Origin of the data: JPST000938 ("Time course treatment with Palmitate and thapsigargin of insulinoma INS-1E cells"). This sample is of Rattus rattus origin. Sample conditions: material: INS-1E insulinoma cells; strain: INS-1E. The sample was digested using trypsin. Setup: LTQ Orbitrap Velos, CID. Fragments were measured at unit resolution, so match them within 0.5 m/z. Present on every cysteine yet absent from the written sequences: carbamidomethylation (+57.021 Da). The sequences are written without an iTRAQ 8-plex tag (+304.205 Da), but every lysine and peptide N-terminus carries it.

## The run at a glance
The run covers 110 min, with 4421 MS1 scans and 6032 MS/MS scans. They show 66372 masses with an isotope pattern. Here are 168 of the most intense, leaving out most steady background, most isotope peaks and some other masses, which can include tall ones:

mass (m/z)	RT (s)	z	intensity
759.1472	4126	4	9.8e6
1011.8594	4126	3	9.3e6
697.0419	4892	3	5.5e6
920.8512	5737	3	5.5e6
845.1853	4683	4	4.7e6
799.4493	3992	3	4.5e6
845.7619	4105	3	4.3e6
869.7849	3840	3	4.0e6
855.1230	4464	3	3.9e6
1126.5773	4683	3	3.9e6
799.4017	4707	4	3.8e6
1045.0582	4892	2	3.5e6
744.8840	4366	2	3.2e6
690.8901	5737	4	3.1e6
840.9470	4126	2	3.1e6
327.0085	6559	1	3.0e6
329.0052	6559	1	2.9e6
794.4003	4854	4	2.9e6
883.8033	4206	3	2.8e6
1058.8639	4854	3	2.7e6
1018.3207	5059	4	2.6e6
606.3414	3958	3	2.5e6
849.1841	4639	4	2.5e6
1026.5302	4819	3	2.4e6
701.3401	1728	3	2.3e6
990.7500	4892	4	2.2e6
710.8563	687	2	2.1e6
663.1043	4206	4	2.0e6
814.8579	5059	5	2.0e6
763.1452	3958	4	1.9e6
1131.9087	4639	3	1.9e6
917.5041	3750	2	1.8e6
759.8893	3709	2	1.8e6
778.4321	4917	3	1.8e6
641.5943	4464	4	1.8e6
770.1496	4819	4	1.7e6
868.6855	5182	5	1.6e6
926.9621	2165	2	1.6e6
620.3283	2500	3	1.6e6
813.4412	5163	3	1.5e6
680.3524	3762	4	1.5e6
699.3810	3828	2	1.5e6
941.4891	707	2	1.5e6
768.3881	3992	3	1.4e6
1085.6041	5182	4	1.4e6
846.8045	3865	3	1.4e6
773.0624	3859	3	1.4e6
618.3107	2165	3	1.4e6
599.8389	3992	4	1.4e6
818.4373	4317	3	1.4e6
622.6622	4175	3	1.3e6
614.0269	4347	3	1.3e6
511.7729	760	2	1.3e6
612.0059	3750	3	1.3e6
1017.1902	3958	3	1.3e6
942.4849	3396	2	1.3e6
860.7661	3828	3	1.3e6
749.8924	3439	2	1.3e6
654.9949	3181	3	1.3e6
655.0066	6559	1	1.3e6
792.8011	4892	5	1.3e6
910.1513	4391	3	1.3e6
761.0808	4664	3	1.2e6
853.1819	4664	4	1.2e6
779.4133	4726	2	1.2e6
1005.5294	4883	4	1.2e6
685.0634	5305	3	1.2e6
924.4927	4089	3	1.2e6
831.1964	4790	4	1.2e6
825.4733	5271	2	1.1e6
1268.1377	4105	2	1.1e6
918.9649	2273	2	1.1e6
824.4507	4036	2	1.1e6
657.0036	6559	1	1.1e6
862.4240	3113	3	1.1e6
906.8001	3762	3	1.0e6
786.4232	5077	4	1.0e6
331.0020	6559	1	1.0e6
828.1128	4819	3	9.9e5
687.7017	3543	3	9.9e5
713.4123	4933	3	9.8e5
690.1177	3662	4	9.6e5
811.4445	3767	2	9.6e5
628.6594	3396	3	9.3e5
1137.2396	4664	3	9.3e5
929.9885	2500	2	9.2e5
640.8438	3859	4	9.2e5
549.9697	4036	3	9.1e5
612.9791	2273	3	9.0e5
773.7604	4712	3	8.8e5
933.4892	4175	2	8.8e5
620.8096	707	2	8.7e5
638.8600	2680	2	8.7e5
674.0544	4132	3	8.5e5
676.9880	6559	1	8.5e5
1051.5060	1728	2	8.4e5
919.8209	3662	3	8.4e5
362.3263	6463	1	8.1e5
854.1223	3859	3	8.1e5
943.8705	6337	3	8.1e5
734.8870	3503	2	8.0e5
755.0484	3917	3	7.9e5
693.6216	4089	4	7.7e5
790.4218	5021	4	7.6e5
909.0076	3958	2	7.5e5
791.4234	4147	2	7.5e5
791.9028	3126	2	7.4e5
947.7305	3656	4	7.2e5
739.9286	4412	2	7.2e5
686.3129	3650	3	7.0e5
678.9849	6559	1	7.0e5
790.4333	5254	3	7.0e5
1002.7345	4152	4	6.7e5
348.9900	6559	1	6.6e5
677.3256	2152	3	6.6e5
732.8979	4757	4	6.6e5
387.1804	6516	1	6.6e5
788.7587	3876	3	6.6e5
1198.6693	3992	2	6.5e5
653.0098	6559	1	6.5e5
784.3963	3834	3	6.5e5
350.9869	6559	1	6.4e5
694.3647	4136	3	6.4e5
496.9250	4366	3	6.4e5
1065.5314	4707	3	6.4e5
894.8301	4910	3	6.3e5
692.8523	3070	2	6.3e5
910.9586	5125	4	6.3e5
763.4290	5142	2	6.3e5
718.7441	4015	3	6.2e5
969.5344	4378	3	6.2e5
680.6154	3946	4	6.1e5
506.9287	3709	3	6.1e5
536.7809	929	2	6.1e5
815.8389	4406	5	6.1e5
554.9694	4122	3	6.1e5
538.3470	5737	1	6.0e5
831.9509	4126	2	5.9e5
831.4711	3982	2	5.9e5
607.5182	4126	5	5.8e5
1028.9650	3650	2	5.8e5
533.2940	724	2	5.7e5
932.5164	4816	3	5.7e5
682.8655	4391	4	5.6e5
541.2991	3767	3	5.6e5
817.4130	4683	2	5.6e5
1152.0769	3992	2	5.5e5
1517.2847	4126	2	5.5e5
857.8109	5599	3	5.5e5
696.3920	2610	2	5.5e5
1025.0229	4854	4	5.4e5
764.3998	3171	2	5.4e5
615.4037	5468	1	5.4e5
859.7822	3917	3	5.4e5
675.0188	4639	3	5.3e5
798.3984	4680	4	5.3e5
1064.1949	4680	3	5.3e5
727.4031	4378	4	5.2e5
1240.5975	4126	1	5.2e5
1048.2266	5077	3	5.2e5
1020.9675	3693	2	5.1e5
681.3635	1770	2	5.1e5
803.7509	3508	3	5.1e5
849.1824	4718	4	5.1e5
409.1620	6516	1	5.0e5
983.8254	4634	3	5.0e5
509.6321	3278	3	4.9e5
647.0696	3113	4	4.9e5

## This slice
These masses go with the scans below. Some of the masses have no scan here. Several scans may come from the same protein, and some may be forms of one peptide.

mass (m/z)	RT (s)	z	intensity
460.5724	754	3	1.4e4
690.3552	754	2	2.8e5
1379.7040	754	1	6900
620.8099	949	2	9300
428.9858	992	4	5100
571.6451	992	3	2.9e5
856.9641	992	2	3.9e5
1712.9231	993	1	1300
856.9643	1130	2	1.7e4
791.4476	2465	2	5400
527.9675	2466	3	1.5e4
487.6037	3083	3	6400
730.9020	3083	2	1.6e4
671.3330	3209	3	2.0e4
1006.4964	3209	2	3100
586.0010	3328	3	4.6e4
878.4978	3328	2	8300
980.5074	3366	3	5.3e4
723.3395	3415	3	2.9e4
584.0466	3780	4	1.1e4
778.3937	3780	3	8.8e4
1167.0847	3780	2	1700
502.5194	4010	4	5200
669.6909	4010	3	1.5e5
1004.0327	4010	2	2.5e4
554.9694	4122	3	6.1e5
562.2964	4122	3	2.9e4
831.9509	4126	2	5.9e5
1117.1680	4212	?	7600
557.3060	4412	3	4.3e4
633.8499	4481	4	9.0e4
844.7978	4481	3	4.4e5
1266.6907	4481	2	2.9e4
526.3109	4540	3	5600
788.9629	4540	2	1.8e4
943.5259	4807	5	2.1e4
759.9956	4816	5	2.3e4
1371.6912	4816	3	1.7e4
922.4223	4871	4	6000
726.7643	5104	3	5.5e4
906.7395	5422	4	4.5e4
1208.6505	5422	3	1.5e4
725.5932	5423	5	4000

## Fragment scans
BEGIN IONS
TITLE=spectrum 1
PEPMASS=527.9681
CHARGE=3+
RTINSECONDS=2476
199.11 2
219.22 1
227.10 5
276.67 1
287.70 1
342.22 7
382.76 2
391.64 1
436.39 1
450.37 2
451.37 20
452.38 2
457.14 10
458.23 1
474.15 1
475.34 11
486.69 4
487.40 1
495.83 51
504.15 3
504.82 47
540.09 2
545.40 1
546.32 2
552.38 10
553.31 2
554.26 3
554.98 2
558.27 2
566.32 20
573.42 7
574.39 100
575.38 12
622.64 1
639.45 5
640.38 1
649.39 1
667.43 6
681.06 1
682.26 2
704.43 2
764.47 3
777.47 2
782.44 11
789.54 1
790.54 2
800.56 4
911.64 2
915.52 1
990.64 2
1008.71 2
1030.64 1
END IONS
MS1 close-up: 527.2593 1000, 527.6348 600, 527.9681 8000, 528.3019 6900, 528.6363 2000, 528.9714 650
Putative IDs:
  GLVPEDDTK (confident)
Source protein: Splicing factor 3A subunit 1 (Sf3a1, D3ZQM0, Rattus norvegicus)
Assignments: 451.37 y1, 552.38 y2, 667.43 y3, 782.44 y4, 504.82 y6++, 554.26 y7++, 475.34 b2, 574.39 b3, 800.56 b5, 566.32 b8++, 764.47 y4-H2O, 495.83 y6-H2O++, 452.38 y1 iso1, 553.31 y2 iso1, 575.38 b3 iso1

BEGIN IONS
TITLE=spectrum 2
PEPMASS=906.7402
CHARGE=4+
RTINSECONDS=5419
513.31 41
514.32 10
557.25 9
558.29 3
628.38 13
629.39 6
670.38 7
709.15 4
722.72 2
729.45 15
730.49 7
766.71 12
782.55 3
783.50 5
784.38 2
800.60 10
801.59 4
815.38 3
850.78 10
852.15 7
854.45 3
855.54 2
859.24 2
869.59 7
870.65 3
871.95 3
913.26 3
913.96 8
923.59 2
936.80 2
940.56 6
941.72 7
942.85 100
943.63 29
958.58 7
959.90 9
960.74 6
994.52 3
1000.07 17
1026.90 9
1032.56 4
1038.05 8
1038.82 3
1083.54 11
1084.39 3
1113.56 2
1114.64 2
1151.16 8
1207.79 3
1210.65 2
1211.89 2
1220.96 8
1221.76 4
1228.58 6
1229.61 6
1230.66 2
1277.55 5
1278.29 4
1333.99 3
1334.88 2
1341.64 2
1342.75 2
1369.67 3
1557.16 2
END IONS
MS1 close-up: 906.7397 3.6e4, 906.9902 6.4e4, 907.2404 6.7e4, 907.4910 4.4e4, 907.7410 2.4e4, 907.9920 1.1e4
Putative IDs:
  ATEQLQTALRDPAALPALCDLLASATDPQIR (confident)
Source protein: Importin 4 (Predicted), isoform CRA_b (Ipo4, A6KH24, Rattus norvegicus)
Assignments: 513.31 y4, 628.38 y5, 729.45 y6, 800.60 y7, 766.71 b11++, 850.78 b13++, 942.85 b15++, 1026.90 b17++, 1333.99 b22++, 782.55 y7-H2O, 783.50 y7-NH3, 869.59 y8-H2O, 940.56 y9-H2O, 1083.54 b18++ or y30+++, 514.32 y4 iso1, 629.39 y5 iso1, 784.38 y7-NH3 iso1, 801.59 y7 iso1, 870.65 y8-H2O iso1

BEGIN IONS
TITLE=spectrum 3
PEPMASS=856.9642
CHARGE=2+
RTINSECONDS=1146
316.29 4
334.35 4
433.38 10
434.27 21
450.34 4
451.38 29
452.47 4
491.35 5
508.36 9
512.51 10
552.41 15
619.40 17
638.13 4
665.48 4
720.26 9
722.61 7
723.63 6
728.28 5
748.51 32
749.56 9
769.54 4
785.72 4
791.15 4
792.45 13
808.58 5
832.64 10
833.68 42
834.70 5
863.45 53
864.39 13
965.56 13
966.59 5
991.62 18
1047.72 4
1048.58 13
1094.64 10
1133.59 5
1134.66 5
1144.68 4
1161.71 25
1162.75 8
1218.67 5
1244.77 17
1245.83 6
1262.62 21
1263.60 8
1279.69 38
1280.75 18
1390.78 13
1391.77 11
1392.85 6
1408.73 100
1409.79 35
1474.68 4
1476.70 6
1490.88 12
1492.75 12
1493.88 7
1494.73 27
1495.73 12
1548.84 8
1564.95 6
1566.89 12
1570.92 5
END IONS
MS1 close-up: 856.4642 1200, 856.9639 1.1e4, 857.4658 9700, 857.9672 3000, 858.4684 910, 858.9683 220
Putative IDs:
  EGQEDQGLTK (confident)
Source protein: Polypyrimidine tract-binding protein 1 (Ptbp1, Q00438, Rattus norvegicus) (or a close relative)
Assignments: 451.38 y1, 552.41 y2, 665.48 y3, 722.61 y4, 965.56 y6, 1094.64 y7, 1279.69 y9, 434.27 b1, 491.35 b2, 619.40 b3, 748.51 b4, 863.45 b5, 991.62 b6, 1048.58 b7, 1161.71 b8, 1262.62 b9, 433.38 y1-H2O, 832.64 y5-H2O, 1144.68 b8-NH3, 1133.59 a8, 452.47 y1 iso1, 749.56 b4 iso1, 864.39 b5 iso1, 966.59 y6 iso1, 1162.75 b8 iso1, 1263.60 b9 iso1, 1280.75 y9 iso1

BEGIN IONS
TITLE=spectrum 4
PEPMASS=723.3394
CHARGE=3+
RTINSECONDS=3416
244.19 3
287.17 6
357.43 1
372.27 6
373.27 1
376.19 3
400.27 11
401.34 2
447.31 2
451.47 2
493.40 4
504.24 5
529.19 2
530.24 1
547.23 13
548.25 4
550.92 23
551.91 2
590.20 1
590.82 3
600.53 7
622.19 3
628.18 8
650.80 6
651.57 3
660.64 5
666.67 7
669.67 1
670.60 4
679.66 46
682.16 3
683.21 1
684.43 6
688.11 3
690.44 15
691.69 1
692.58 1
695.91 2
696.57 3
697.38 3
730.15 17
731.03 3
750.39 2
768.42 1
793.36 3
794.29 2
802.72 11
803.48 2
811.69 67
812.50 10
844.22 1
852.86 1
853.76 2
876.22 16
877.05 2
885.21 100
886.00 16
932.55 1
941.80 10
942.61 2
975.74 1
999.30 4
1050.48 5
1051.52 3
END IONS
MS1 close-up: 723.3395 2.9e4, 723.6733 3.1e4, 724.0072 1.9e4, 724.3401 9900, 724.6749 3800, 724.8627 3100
Putative IDs: unknown

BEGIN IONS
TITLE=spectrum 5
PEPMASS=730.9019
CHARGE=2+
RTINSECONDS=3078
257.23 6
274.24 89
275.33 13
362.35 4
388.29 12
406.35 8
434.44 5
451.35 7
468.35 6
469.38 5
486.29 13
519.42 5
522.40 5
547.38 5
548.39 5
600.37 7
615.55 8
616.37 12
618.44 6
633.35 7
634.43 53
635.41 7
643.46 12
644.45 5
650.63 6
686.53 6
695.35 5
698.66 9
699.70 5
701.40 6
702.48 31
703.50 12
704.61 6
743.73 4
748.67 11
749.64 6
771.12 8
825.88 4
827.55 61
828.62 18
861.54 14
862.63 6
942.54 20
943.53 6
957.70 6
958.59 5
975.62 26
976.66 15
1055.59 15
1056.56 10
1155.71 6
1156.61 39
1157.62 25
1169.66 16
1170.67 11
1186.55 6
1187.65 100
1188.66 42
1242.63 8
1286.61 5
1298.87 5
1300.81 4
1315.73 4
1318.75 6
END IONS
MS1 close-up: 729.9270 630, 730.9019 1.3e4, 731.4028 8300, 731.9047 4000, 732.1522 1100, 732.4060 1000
Putative IDs:
  TLDNLNPDVR (confident)
Source protein: Transcription initiation factor TFIID subunit 2 (Taf2, F1LNY6, Rattus norvegicus)
Assignments: 274.24 y2, 486.29 y4, 600.37 y5, 827.55 y7, 942.54 y8, 1055.59 y9, 406.35 b1, 519.42 b2, 634.43 b3, 861.54 b5, 975.62 b6, 1187.65 b8, 1286.61 b9, 257.23 y2-NH3, 468.35 y4-H2O, 695.35 y6-H2O, 616.37 b3-H2O, 957.70 b6-H2O, 1169.66 b8-H2O, 635.41 b3 iso1, 828.62 y7 iso1, 862.63 b5 iso1, 943.53 y8 iso1, 976.66 b6 iso1, 1056.56 y9 iso1, 1188.66 b8 iso1

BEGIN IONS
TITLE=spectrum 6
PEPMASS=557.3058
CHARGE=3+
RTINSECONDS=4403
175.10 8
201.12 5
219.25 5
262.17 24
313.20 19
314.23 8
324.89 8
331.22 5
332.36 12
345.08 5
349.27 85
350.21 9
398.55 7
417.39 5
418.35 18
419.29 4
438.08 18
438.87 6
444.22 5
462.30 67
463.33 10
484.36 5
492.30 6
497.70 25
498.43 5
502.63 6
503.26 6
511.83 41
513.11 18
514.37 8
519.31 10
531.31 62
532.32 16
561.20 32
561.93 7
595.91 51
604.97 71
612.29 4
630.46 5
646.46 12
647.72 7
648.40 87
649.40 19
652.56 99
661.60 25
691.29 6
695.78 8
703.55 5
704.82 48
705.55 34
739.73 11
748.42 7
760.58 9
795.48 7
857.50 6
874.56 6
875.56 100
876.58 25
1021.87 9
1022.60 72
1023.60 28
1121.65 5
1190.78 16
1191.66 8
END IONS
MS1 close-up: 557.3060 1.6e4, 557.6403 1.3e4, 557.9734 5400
Putative IDs:
  LLDGGDFVSLSSR (confident)
Source protein: Estrogen-induced osteoclastogenesis regulator 1 (Eeig1, A0ABK0LPZ9, Rattus norvegicus)
Assignments: 262.17 y2, 349.27 y3, 462.30 y4, 648.40 y6, 324.89 y6++, 795.48 y7, 398.55 y7++, 484.36 y9++, 513.11 y10++, 418.35 b1, 646.46 b3, 703.55 b4, 760.58 b5, 875.56 b6, 1022.60 b7, 511.83 b7++, 1121.65 b8, 561.20 b8++, 604.97 b9++, 661.60 b10++, 704.82 b11++, 748.42 b12++, 331.22 y3-H2O, 444.22 y4-H2O, 630.46 y6-H2O, 857.50 b6-H2O, 595.91 b9-H2O++, 652.56 b10-H2O++, 739.73 b12-H2O++, 531.31 b2 or y5-H2O, 350.21 y3 iso1, 419.29 b1 iso1, 463.33 y4 iso1, 649.40 y6 iso1, 876.58 b6 iso1, 1023.60 b7 iso1

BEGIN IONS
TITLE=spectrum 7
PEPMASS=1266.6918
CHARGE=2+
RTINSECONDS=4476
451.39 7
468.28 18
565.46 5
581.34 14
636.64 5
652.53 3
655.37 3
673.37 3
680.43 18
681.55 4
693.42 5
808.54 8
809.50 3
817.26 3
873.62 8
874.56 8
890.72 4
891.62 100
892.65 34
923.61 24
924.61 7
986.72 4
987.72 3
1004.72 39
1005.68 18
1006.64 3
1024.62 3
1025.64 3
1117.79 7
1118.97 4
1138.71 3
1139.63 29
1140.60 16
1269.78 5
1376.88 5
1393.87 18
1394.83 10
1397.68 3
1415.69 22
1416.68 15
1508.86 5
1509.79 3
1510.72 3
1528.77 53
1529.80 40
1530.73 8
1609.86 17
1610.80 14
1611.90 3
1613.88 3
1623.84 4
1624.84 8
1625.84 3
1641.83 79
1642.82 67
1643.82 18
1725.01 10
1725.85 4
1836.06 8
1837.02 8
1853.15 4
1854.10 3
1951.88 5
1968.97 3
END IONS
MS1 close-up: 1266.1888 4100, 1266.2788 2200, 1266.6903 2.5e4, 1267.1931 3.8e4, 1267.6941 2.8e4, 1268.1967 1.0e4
Putative IDs:
  YLVQDTDEFILPTGANK (confident)
Source protein: Mitochondrial import inner membrane translocase subunit Tim23 (Timm23, O35093, Rattus norvegicus)
Assignments: 451.39 y1, 565.46 y2, 693.42 y4, 891.62 y6, 1004.72 y7, 1117.79 y8, 1393.87 y10, 1508.86 y11, 1609.86 y12, 1725.01 y13, 468.28 b1, 581.34 b2, 680.43 b3, 808.54 b4, 923.61 b5, 1024.62 b6, 1139.63 b7, 1415.69 b9, 1528.77 b10, 1641.83 b11, 873.62 y6-H2O, 874.56 y6-NH3, 986.72 y7-H2O, 1376.88 y10-NH3, 1397.68 b9-H2O, 1510.72 b10-H2O, 1623.84 b11-H2O, 1624.84 b11-NH3, 652.53 a3, 1613.88 a11, 681.55 b3 iso1, 809.50 b4 iso1, 892.65 y6 iso1, 924.61 b5 iso1, 987.72 y7-H2O iso1, 1005.68 y7 iso1, 1025.64 b6 iso1, 1118.97 y8 iso1, 1140.60 b7 iso1, 1394.83 y10 iso1, 1416.68 b9 iso1, 1509.79 y11 iso1, 1529.80 b10 iso1, 1610.80 y12 iso1, 1625.84 b11-NH3 iso1, 1642.82 b11 iso1, 1725.85 y13 iso1

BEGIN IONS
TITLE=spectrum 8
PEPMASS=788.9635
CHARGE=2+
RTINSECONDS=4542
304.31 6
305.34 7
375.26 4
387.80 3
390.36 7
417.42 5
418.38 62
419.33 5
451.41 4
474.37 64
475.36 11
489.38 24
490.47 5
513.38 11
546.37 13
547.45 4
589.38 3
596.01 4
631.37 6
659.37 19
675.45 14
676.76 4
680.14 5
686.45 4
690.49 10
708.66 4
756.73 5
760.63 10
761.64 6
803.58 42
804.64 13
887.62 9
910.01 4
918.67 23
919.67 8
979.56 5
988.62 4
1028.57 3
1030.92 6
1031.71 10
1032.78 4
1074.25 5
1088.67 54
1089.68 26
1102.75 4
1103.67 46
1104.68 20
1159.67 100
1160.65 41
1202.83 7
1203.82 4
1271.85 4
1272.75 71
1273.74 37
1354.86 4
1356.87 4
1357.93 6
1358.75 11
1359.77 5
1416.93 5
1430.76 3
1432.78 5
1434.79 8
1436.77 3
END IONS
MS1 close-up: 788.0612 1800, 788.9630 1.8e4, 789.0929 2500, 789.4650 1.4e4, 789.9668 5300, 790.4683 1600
Putative IDs:
  LAGLDITDVSLR (confident)
Source protein: [histone H3]-dimethyl-L-lysine(36) demethylase (Kdm2b, A0ABK0LIT9, Rattus norvegicus)
Assignments: 375.26 y3, 474.37 y4, 589.38 y5, 690.49 y6, 803.58 y7, 918.67 y8, 1031.71 y9, 1088.67 y10, 1159.67 y11, 418.38 b1, 489.38 b2, 546.37 b3, 659.37 b4, 887.62 b6, 988.62 b7, 1103.67 b8, 1202.83 b9, 1271.85 b10-H2O, 390.36 a1, 419.33 b1 iso1, 475.36 y4 iso1, 490.47 b2 iso1, 547.45 b3 iso1, 804.64 y7 iso1, 919.67 y8 iso1, 1032.78 y9 iso1, 1089.68 y10 iso1, 1104.68 b8 iso1, 1160.65 y11 iso1, 1203.82 b9 iso1

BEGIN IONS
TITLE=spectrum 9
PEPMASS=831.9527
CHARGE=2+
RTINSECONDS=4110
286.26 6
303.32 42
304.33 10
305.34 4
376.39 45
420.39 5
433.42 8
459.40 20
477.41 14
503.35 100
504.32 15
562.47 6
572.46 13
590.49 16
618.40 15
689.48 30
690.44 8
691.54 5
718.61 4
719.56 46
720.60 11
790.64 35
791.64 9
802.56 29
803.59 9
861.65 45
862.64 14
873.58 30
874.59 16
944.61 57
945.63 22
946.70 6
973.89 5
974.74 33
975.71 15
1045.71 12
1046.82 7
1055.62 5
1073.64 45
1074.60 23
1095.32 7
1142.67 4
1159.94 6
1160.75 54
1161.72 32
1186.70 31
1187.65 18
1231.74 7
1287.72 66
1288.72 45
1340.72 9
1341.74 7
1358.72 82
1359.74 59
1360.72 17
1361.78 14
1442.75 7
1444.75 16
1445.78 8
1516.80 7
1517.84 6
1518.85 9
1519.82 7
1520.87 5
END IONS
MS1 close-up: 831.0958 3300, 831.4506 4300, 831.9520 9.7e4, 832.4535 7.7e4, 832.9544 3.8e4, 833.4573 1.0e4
Putative IDs:
  ATLEAAIADAEQR (confident)
Source protein: Keratin, type II cytoskeletal 8 (Krt8, Q10758, Rattus norvegicus) (or a close relative)
Assignments: 303.32 y2, 503.35 y4, 618.40 y5, 689.48 y6, 802.56 y7, 873.58 y8, 944.61 y9, 1073.64 y10, 1186.70 y11, 1287.72 y12, 376.39 b1, 477.41 b2, 590.49 b3, 719.56 b4, 790.64 b5, 861.65 b6, 974.74 b7, 1045.71 b8, 1160.75 b9, 1231.74 b10, 286.26 y2-NH3, 1055.62 y10-H2O, 459.40 b2-H2O, 572.46 b3-H2O, 1142.67 b9-H2O, 562.47 a3, 504.32 y4 iso1, 690.44 y6 iso1, 720.60 b4 iso1, 791.64 b5 iso1, 803.59 y7 iso1, 862.64 b6 iso1, 874.59 y8 iso1, 945.63 y9 iso1, 975.71 b7 iso1, 1046.82 b8 iso1, 1074.60 y10 iso1, 1161.72 b9 iso1, 1187.65 y11 iso1, 1288.72 y12 iso1

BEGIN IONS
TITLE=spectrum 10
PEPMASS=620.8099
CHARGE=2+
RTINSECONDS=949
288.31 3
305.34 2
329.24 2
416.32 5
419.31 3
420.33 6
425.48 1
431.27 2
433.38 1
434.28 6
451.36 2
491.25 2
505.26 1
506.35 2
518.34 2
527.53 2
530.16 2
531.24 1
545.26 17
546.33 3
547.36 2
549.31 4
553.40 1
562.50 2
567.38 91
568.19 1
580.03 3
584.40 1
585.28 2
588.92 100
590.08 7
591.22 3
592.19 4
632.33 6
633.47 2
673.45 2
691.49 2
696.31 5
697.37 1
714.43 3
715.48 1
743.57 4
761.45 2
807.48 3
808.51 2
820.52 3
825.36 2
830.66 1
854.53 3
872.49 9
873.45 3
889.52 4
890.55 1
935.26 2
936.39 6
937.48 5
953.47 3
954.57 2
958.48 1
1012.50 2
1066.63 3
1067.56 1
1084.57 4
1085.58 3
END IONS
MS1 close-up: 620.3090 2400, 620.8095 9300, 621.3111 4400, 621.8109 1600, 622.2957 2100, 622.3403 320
Putative IDs:
  EM(ox)DEQIR (likely)
Assignments: 288.31 y2, 416.32 y3, 545.26 y4, 434.28 b1, 696.31 b3, 825.36 b4, 953.47 b5, 1066.63 b6, 936.39 b5-NH3, 546.33 y4 iso1, 697.37 b3 iso1, 954.57 b5 iso1, 1067.56 b6 iso1

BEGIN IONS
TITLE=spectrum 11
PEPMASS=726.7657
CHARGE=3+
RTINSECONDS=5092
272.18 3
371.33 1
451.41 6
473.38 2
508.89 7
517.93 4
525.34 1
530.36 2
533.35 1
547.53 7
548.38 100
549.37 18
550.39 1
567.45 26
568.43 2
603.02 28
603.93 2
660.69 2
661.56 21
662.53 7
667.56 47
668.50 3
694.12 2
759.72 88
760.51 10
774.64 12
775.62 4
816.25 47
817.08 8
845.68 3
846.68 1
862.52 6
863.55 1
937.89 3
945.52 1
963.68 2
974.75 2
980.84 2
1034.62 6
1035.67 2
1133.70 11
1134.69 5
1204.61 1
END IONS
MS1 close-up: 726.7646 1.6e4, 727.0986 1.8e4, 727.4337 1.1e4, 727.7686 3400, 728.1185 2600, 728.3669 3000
Putative IDs:
  DITEVTAVAEAILPK (confident)
Source protein: E1A-binding protein p400 (Ep400, A0A0G2JU09, Rattus norvegicus)
Assignments: 451.41 y1, 548.38 y2, 661.56 y3, 774.64 y4, 845.68 y5, 533.35 b2, 862.52 b5, 1034.62 b7, 517.93 b7++, 1133.70 b8, 567.45 b8++, 603.02 b9++, 667.56 b10++, 759.72 b12++, 816.25 b13++, 508.89 b7-H2O++, 694.12 b11-H2O++, 549.37 y2 iso1, 662.53 y3 iso1, 775.62 y4 iso1, 846.68 y5 iso1, 863.55 b5 iso1, 1035.67 b7 iso1, 1134.69 b8 iso1

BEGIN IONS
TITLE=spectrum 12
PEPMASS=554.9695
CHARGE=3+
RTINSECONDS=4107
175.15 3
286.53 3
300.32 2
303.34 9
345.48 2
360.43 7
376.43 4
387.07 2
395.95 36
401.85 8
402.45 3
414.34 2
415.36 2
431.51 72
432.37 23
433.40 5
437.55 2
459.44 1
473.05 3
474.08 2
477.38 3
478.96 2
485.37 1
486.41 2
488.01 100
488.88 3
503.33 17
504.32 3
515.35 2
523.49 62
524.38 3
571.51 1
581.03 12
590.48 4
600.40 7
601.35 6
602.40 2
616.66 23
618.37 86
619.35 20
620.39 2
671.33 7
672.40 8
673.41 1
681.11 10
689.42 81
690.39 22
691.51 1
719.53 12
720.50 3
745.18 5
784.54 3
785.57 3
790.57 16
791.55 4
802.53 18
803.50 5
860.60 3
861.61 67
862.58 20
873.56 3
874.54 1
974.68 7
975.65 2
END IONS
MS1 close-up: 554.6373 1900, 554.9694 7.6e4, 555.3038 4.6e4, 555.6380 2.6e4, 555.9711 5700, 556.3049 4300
The same neutral mass as scan 9, in a different charge state and at about the same time. Recurring here: that scan's b6, b7, y2, y4, y5, y6, y7 and y8.
Putative IDs:
  ATLEAAIADAEQR (confident)
Source protein: Keratin, type II cytoskeletal 8 (Krt8, Q10758, Rattus norvegicus) (or a close relative)
Assignments: 175.15 y1, 303.34 y2, 432.37 y3, 503.33 y4, 618.37 y5, 689.42 y6, 802.53 y7, 401.85 y7++, 873.56 y8, 437.55 y8++, 473.05 y9++, 376.43 b1, 477.38 b2, 590.48 b3, 719.53 b4, 790.57 b5, 395.95 b5++, 861.61 b6, 431.51 b6++, 974.68 b7, 488.01 b7++, 523.49 b8++, 581.03 b9++, 616.66 b10++, 681.11 b11++, 745.18 b12++, 415.36 y3-NH3, 486.41 y4-NH3, 600.40 y5-H2O, 433.40 y3 iso1, 504.32 y4 iso1, 619.35 y5 iso1, 690.39 y6 iso1, 720.50 b4 iso1, 791.55 b5 iso1, 803.50 y7 iso1, 862.58 b6 iso1, 874.54 y8 iso1, 975.65 b7 iso1

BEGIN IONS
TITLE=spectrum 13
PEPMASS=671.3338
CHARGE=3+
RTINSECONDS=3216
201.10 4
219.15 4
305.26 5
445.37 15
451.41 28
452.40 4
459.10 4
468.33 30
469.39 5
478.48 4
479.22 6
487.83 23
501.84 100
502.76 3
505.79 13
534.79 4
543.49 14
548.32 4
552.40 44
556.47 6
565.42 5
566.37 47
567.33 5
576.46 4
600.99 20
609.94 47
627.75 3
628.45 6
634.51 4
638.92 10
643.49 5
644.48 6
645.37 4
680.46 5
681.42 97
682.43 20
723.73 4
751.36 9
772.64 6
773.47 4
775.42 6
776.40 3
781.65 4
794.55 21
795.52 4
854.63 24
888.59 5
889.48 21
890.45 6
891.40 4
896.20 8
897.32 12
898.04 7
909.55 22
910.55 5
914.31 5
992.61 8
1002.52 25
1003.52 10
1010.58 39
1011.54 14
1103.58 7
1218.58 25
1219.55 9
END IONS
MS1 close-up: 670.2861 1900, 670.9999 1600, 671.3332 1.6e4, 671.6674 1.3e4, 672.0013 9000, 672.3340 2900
Putative IDs:
  YCM(ox)NITDIDDK (confident)
Source protein: Cysteine--tRNA ligase, cytoplasmic (Cars1, A6HYC6, Rattus norvegicus)
Assignments: 451.41 y1, 566.37 y2, 681.42 y3, 794.55 y4, 909.55 y5, 1010.58 y6, 505.79 y6++, 468.33 b1, 628.45 b2, 775.42 b3, 889.48 b4, 445.37 b4++, 1002.52 b5, 501.84 b5++, 1103.58 b6, 552.40 b6++, 1218.58 b7, 609.94 b7++, 548.32 y2-H2O, 992.61 y6-H2O, 543.49 b6-H2O++, 600.99 b7-H2O++, 452.40 y1 iso1, 469.39 b1 iso1, 567.33 y2 iso1, 682.43 y3 iso1, 795.52 y4 iso1, 890.45 b4 iso1, 910.55 y5 iso1, 1003.52 b5 iso1, 1011.54 y6 iso1, 1219.55 b7 iso1

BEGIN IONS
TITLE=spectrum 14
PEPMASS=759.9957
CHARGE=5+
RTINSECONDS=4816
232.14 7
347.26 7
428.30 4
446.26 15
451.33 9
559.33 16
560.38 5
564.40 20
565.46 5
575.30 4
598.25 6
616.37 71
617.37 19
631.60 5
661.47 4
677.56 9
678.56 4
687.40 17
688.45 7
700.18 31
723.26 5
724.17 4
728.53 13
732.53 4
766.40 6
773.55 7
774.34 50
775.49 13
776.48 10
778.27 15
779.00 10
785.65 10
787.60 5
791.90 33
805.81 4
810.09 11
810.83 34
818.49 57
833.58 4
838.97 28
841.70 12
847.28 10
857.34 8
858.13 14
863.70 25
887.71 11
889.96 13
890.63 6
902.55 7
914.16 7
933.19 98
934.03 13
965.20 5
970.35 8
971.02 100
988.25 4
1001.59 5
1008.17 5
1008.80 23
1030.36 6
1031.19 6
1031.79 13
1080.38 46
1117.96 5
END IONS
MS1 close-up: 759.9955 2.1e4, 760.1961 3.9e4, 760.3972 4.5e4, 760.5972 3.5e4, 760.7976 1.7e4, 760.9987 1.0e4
Putative IDs: unassigned

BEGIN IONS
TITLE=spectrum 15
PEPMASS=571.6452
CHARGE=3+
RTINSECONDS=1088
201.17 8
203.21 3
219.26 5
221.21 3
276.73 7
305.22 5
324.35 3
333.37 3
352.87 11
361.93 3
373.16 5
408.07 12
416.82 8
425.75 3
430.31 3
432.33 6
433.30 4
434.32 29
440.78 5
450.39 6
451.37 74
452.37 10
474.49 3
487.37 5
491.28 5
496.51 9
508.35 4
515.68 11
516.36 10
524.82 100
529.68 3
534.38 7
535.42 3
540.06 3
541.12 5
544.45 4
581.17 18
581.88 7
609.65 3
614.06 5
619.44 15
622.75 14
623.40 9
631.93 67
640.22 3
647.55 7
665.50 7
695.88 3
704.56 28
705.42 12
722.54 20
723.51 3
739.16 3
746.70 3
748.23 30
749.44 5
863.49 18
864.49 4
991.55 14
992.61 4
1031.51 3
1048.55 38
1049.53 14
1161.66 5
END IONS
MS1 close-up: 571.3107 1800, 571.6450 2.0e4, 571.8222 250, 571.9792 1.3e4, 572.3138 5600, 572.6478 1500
Same neutral mass as scan 3, at another charge. The peaks in common include that scan's b3, b5, b6, b7, b8, y1, y3 and y4.
Putative IDs:
  EGQEDQGLTK (confident)
Source protein: Polypyrimidine tract-binding protein 1 (Ptbp1, Q00438, Rattus norvegicus) (or a close relative)
Assignments: 451.37 y1, 276.73 y2++, 665.50 y3, 333.37 y3++, 722.54 y4, 361.93 y4++, 425.75 y5++, 434.32 b1, 491.28 b2, 619.44 b3, 863.49 b5, 432.33 b5++, 991.55 b6, 496.51 b6++, 1048.55 b7, 524.82 b7++, 1161.66 b8, 581.17 b8++, 631.93 b9++, 534.38 y2-H2O, 647.55 y3-H2O, 704.56 y4-H2O, 416.82 y5-H2O++, 487.37 b6-H2O++, 1031.51 b7-NH3, 452.37 y1 iso1, 705.42 y4-H2O iso1, 723.51 y4 iso1, 864.49 b5 iso1, 992.61 b6 iso1, 1049.53 b7 iso1

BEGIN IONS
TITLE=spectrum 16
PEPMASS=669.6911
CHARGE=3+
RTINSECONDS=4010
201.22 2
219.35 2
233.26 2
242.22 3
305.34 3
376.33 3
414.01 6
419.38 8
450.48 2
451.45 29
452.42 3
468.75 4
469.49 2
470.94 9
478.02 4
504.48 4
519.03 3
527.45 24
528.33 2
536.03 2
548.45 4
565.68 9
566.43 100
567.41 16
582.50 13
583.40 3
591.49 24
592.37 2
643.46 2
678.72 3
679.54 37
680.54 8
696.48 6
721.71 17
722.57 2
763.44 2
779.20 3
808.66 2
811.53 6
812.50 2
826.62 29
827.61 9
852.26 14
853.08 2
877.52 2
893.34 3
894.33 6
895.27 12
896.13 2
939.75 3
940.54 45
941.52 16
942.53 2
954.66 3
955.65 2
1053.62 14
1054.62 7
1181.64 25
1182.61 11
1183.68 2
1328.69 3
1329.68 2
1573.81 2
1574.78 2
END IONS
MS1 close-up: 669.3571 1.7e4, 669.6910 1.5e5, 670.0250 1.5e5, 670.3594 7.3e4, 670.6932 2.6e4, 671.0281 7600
Putative IDs:
  NYNDELQFLDK (confident)
Source protein: RNA-splicing ligase RtcB homolog (Rtcb, Q6AYT3, Rattus norvegicus)
Assignments: 451.45 y1, 566.43 y2, 679.54 y3, 826.62 y4, 414.01 y4++, 954.66 y5, 478.02 y5++, 419.38 b1, 696.48 b3, 811.53 b4, 940.54 b5, 470.94 b5++, 1053.62 b6, 527.45 b6++, 1181.64 b7, 591.49 b7++, 1328.69 b8, 721.71 b9++, 779.20 b10++, 548.45 y2-H2O, 808.66 y4-H2O, 582.50 b2 or b7-H2O++, 452.42 y1 iso1, 567.41 y2 iso1, 680.54 y3 iso1, 812.50 b4 iso1, 827.61 y4 iso1, 941.52 b5 iso1, 955.65 y5 iso1, 1054.62 b6 iso1, 1182.61 b7 iso1, 1329.68 b8 iso1

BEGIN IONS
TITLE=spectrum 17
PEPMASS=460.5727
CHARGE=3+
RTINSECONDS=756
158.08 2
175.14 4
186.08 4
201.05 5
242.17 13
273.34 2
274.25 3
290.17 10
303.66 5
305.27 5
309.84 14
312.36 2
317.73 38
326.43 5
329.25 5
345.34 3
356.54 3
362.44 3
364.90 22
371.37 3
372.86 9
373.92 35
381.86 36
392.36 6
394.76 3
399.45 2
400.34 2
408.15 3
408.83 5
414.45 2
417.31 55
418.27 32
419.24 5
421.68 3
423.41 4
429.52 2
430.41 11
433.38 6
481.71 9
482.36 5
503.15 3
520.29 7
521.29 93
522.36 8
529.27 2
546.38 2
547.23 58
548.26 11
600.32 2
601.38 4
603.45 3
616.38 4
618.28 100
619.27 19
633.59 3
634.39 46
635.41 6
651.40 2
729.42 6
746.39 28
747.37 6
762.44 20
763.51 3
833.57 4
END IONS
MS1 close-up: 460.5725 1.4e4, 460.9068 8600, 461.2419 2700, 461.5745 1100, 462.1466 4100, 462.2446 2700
Putative IDs:
  SEIQAEQDR (confident)
Source protein: MICOS complex subunit Mic60 (Immt, Q3KR86, Rattus norvegicus)
Assignments: 175.14 y1, 290.17 y2, 418.27 y3, 547.23 y4, 274.25 y4++, 618.28 y5, 309.84 y5++, 746.39 y6, 373.92 y6++, 430.41 y7++, 392.36 b1, 521.29 b2, 634.39 b3, 317.73 b3++, 762.44 b4, 381.86 b4++, 833.57 b5, 417.31 b5++, 481.71 b6++, 158.08 y1-NH3, 364.90 y6-H2O++, 616.38 b3-H2O, 372.86 b4-H2O++, 419.24 y3 iso1, 522.36 b2 iso1, 548.26 y4 iso1, 619.27 y5 iso1, 635.41 b3 iso1, 747.37 y6 iso1, 763.51 b4 iso1

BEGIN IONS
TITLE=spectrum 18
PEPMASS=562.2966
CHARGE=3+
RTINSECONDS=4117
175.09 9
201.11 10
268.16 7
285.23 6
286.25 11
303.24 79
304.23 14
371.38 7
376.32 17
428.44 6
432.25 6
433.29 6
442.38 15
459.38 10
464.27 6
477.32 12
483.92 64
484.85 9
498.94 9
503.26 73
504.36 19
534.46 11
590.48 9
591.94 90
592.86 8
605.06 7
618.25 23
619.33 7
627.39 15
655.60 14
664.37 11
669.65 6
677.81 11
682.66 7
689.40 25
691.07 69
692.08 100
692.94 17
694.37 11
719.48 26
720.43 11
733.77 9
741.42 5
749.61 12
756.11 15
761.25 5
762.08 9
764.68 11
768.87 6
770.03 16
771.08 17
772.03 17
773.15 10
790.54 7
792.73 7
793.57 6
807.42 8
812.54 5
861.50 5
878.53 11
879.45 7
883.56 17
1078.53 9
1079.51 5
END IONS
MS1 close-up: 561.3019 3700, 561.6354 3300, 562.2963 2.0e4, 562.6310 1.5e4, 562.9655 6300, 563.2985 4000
Relative to scan 9, this peptide measures about 21.98 Da heavier. Shared peaks include that scan's b1, b2, b3, y2, y4, y5 and y6. Shifted by that mass: scan 9's b4 to 741.42, b5 to 812.54, b6 to 883.56.
Putative IDs:
  ATLEAAIADAEQR with a sodium ion in place of a proton (+21.982 Da); the site is not settled (probable)
Source protein: Keratin, type II cytoskeletal 8 (Krt8, Q10758, Rattus norvegicus) (or a close relative)
Assignments: 175.09 y1, 303.24 y2, 432.25 y3, 503.26 y4, 618.25 y5, 689.40 y6, 605.06 y11++, 655.60 y12++, 376.32 b1, 477.32 b2, 590.48 b3, 741.42 b4, 812.54 b5, 883.56 b6, 442.38 b6++, 498.94 b7++, 534.46 b8++, 591.94 b9++, 627.39 b10++, 692.08 b11++, 756.11 b12++, 285.23 y2-H2O, 286.25 y2-NH3, 428.44 y8-H2O++, 1078.53 y10-NH3, 459.38 b2-H2O, 433.29 b6-H2O++, 504.36 y4 iso1, 619.33 y5 iso1, 1079.51 y10-NH3 iso1

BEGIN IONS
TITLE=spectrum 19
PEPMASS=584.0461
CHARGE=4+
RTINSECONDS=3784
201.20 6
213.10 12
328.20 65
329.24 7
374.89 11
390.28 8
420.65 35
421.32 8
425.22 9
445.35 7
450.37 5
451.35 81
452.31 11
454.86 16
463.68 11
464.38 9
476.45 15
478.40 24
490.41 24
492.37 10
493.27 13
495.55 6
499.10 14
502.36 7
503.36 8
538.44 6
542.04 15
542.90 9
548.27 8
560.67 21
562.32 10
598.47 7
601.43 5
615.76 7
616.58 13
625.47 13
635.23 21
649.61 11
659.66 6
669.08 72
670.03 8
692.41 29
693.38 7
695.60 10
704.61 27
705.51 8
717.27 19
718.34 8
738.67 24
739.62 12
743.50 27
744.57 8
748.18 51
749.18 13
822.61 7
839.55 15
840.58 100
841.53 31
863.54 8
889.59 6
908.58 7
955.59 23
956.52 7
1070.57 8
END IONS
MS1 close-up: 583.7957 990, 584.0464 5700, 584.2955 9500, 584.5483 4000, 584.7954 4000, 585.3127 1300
Putative IDs:
  DSGAGFSASEPDAVHVVLDR (confident)
Source protein: Glutamine amidotransferase-like class 1 domain-containing protein 1 (Gatd1, M0R4Z8, Rattus norvegicus)
Assignments: 502.36 y4, 601.43 y5, 738.67 y6, 625.47 y11++, 669.08 y12++, 748.18 y14++, 548.27 y15+++, 692.41 b5, 839.55 b6, 616.58 y11-H2O++, 695.60 y13-H2O++, 598.47 b10-H2O++, 420.65 b6++ or b1, 704.61 y13++ or b12-H2O++, 693.38 b5 iso1, 739.62 y6 iso1

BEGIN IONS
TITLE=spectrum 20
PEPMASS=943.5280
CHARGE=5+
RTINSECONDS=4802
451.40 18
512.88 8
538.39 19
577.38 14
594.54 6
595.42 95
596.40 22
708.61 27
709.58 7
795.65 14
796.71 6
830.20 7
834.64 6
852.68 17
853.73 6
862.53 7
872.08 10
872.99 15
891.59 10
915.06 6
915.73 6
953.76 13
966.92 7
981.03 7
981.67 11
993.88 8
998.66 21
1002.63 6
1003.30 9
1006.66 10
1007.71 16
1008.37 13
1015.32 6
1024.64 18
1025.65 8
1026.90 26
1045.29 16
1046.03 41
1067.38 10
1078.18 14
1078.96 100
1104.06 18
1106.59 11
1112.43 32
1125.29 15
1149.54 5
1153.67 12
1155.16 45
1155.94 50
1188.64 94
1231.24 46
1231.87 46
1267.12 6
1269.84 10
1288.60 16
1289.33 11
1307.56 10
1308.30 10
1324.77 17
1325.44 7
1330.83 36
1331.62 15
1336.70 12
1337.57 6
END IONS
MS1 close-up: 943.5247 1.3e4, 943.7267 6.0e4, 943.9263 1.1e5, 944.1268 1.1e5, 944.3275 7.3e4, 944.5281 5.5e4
Putative IDs:
  IYVDDGLISLQVKEKGADYLVTEVENGGSLGSK (confident)
Source protein: Pyruvate kinase PKM (Pkm, P11980, Rattus norvegicus)
Assignments: 451.40 y1, 538.39 y2, 595.42 y3, 708.61 y4, 795.65 y5, 852.68 y6, 1336.70 b16++, 1007.71 b19+++, 1112.43 b22+++, 1155.16 b23+++, 1231.24 b25+++, 834.64 y6-H2O, 1006.66 y8-NH3, 891.59 y7-H2O or b16+++, 596.40 y3 iso1, 709.58 y4 iso1, 796.71 y5 iso1, 853.73 y6 iso1

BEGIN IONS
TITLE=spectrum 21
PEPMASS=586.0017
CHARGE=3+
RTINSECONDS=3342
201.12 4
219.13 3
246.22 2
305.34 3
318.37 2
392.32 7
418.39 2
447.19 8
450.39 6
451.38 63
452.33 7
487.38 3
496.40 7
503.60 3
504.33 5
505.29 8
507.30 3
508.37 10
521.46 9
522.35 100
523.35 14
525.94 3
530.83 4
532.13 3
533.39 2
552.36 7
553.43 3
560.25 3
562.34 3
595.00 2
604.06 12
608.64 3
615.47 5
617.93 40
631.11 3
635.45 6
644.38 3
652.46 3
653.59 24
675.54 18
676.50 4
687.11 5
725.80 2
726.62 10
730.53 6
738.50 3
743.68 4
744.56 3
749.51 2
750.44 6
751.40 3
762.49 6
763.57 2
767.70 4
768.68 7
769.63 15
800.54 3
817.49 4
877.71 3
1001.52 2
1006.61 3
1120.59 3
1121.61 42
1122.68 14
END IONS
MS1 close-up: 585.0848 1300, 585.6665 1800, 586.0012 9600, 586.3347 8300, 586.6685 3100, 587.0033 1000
Putative IDs:
  SLGLSDEDIAK (confident)
Source protein: Leucine--tRNA ligase, cytoplasmic (Lars1, Q5PPJ6, Rattus norvegicus)
Assignments: 451.38 y1, 522.35 y2, 635.45 y3, 750.44 y4, 392.32 b1, 562.34 b3, 675.54 b4, 762.49 b5, 1006.61 b7, 1121.61 b8, 617.93 b9++, 653.59 b10++, 487.38 b2-H2O, 452.33 y1 iso1, 523.35 y2 iso1, 676.50 b4 iso1, 751.40 y4 iso1, 763.57 b5 iso1, 1122.68 b8 iso1

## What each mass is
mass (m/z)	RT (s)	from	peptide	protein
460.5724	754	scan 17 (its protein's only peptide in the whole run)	SEIQAEQDR	Immt (rests on one peptide)
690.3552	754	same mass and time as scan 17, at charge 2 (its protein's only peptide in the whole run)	SEIQAEQDR	Immt (rests on one peptide)
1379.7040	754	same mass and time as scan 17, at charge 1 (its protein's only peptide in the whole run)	SEIQAEQDR	Immt (rests on one peptide)
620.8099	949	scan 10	EM(ox)DEQIR (uncertain)	-
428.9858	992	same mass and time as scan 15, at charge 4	EGQEDQGLTK	Ptbp1 (or a close relative)
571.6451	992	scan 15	EGQEDQGLTK	Ptbp1 (or a close relative)
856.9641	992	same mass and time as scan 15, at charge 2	EGQEDQGLTK	Ptbp1 (or a close relative)
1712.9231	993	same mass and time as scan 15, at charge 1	EGQEDQGLTK	Ptbp1 (or a close relative)
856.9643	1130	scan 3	EGQEDQGLTK	Ptbp1 (or a close relative)
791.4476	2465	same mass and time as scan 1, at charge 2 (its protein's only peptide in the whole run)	GLVPEDDTK	Sf3a1 (rests on one peptide)
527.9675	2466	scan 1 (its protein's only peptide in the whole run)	GLVPEDDTK	Sf3a1 (rests on one peptide)
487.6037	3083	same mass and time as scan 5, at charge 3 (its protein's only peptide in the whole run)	TLDNLNPDVR	Taf2 (rests on one peptide)
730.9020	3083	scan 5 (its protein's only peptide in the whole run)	TLDNLNPDVR	Taf2 (rests on one peptide)
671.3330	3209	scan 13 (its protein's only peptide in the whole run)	YCM(ox)NITDIDDK	Cars1 (rests on one peptide)
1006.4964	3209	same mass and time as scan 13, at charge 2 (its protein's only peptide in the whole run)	YCM(ox)NITDIDDK	Cars1 (rests on one peptide)
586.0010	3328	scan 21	SLGLSDEDIAK	Lars1
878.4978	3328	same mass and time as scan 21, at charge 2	SLGLSDEDIAK	Lars1
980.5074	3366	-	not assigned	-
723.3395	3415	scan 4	not assigned	-
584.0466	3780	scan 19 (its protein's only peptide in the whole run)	DSGAGFSASEPDAVHVVLDR	Gatd1 (rests on one peptide)
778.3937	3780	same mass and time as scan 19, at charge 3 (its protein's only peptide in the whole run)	DSGAGFSASEPDAVHVVLDR	Gatd1 (rests on one peptide)
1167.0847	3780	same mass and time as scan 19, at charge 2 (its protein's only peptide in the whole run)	DSGAGFSASEPDAVHVVLDR	Gatd1 (rests on one peptide)
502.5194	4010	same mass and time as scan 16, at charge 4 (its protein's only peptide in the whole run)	NYNDELQFLDK	Rtcb (rests on one peptide)
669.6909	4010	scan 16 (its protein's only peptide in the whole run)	NYNDELQFLDK	Rtcb (rests on one peptide)
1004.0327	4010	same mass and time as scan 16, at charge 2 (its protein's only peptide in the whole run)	NYNDELQFLDK	Rtcb (rests on one peptide)
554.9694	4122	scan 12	ATLEAAIADAEQR	Krt8 (or a close relative)
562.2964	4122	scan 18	ATLEAAIADAEQR, carrying a sodium ion in place of a proton (+21.982 Da) at an undetermined site	Krt8 (or a close relative)
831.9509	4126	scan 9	ATLEAAIADAEQR	Krt8 (or a close relative)
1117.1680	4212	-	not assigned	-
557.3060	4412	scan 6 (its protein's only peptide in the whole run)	LLDGGDFVSLSSR	Eeig1 (rests on one peptide)
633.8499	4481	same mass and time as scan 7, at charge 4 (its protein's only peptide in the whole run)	YLVQDTDEFILPTGANK	Timm23 (rests on one peptide)
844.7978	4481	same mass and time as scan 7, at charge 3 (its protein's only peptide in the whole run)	YLVQDTDEFILPTGANK	Timm23 (rests on one peptide)
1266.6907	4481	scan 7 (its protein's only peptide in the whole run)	YLVQDTDEFILPTGANK	Timm23 (rests on one peptide)
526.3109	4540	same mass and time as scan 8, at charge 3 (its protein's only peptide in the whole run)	LAGLDITDVSLR	Kdm2b (rests on one peptide)
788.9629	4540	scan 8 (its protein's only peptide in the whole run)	LAGLDITDVSLR	Kdm2b (rests on one peptide)
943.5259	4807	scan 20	IYVDDGLISLQVKEKGADYLVTEVENGGSLGSK	Pkm
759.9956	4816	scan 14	not assigned	-
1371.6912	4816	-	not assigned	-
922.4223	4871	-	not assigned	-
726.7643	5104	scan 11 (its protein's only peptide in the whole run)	DITEVTAVAEAILPK	Ep400 (rests on one peptide)
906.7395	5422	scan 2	ATEQLQTALRDPAALPALCDLLASATDPQIR	Ipo4
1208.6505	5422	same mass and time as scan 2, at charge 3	ATEQLQTALRDPAALPALCDLLASATDPQIR	Ipo4
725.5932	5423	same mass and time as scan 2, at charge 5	ATEQLQTALRDPAALPALCDLLASATDPQIR	Ipo4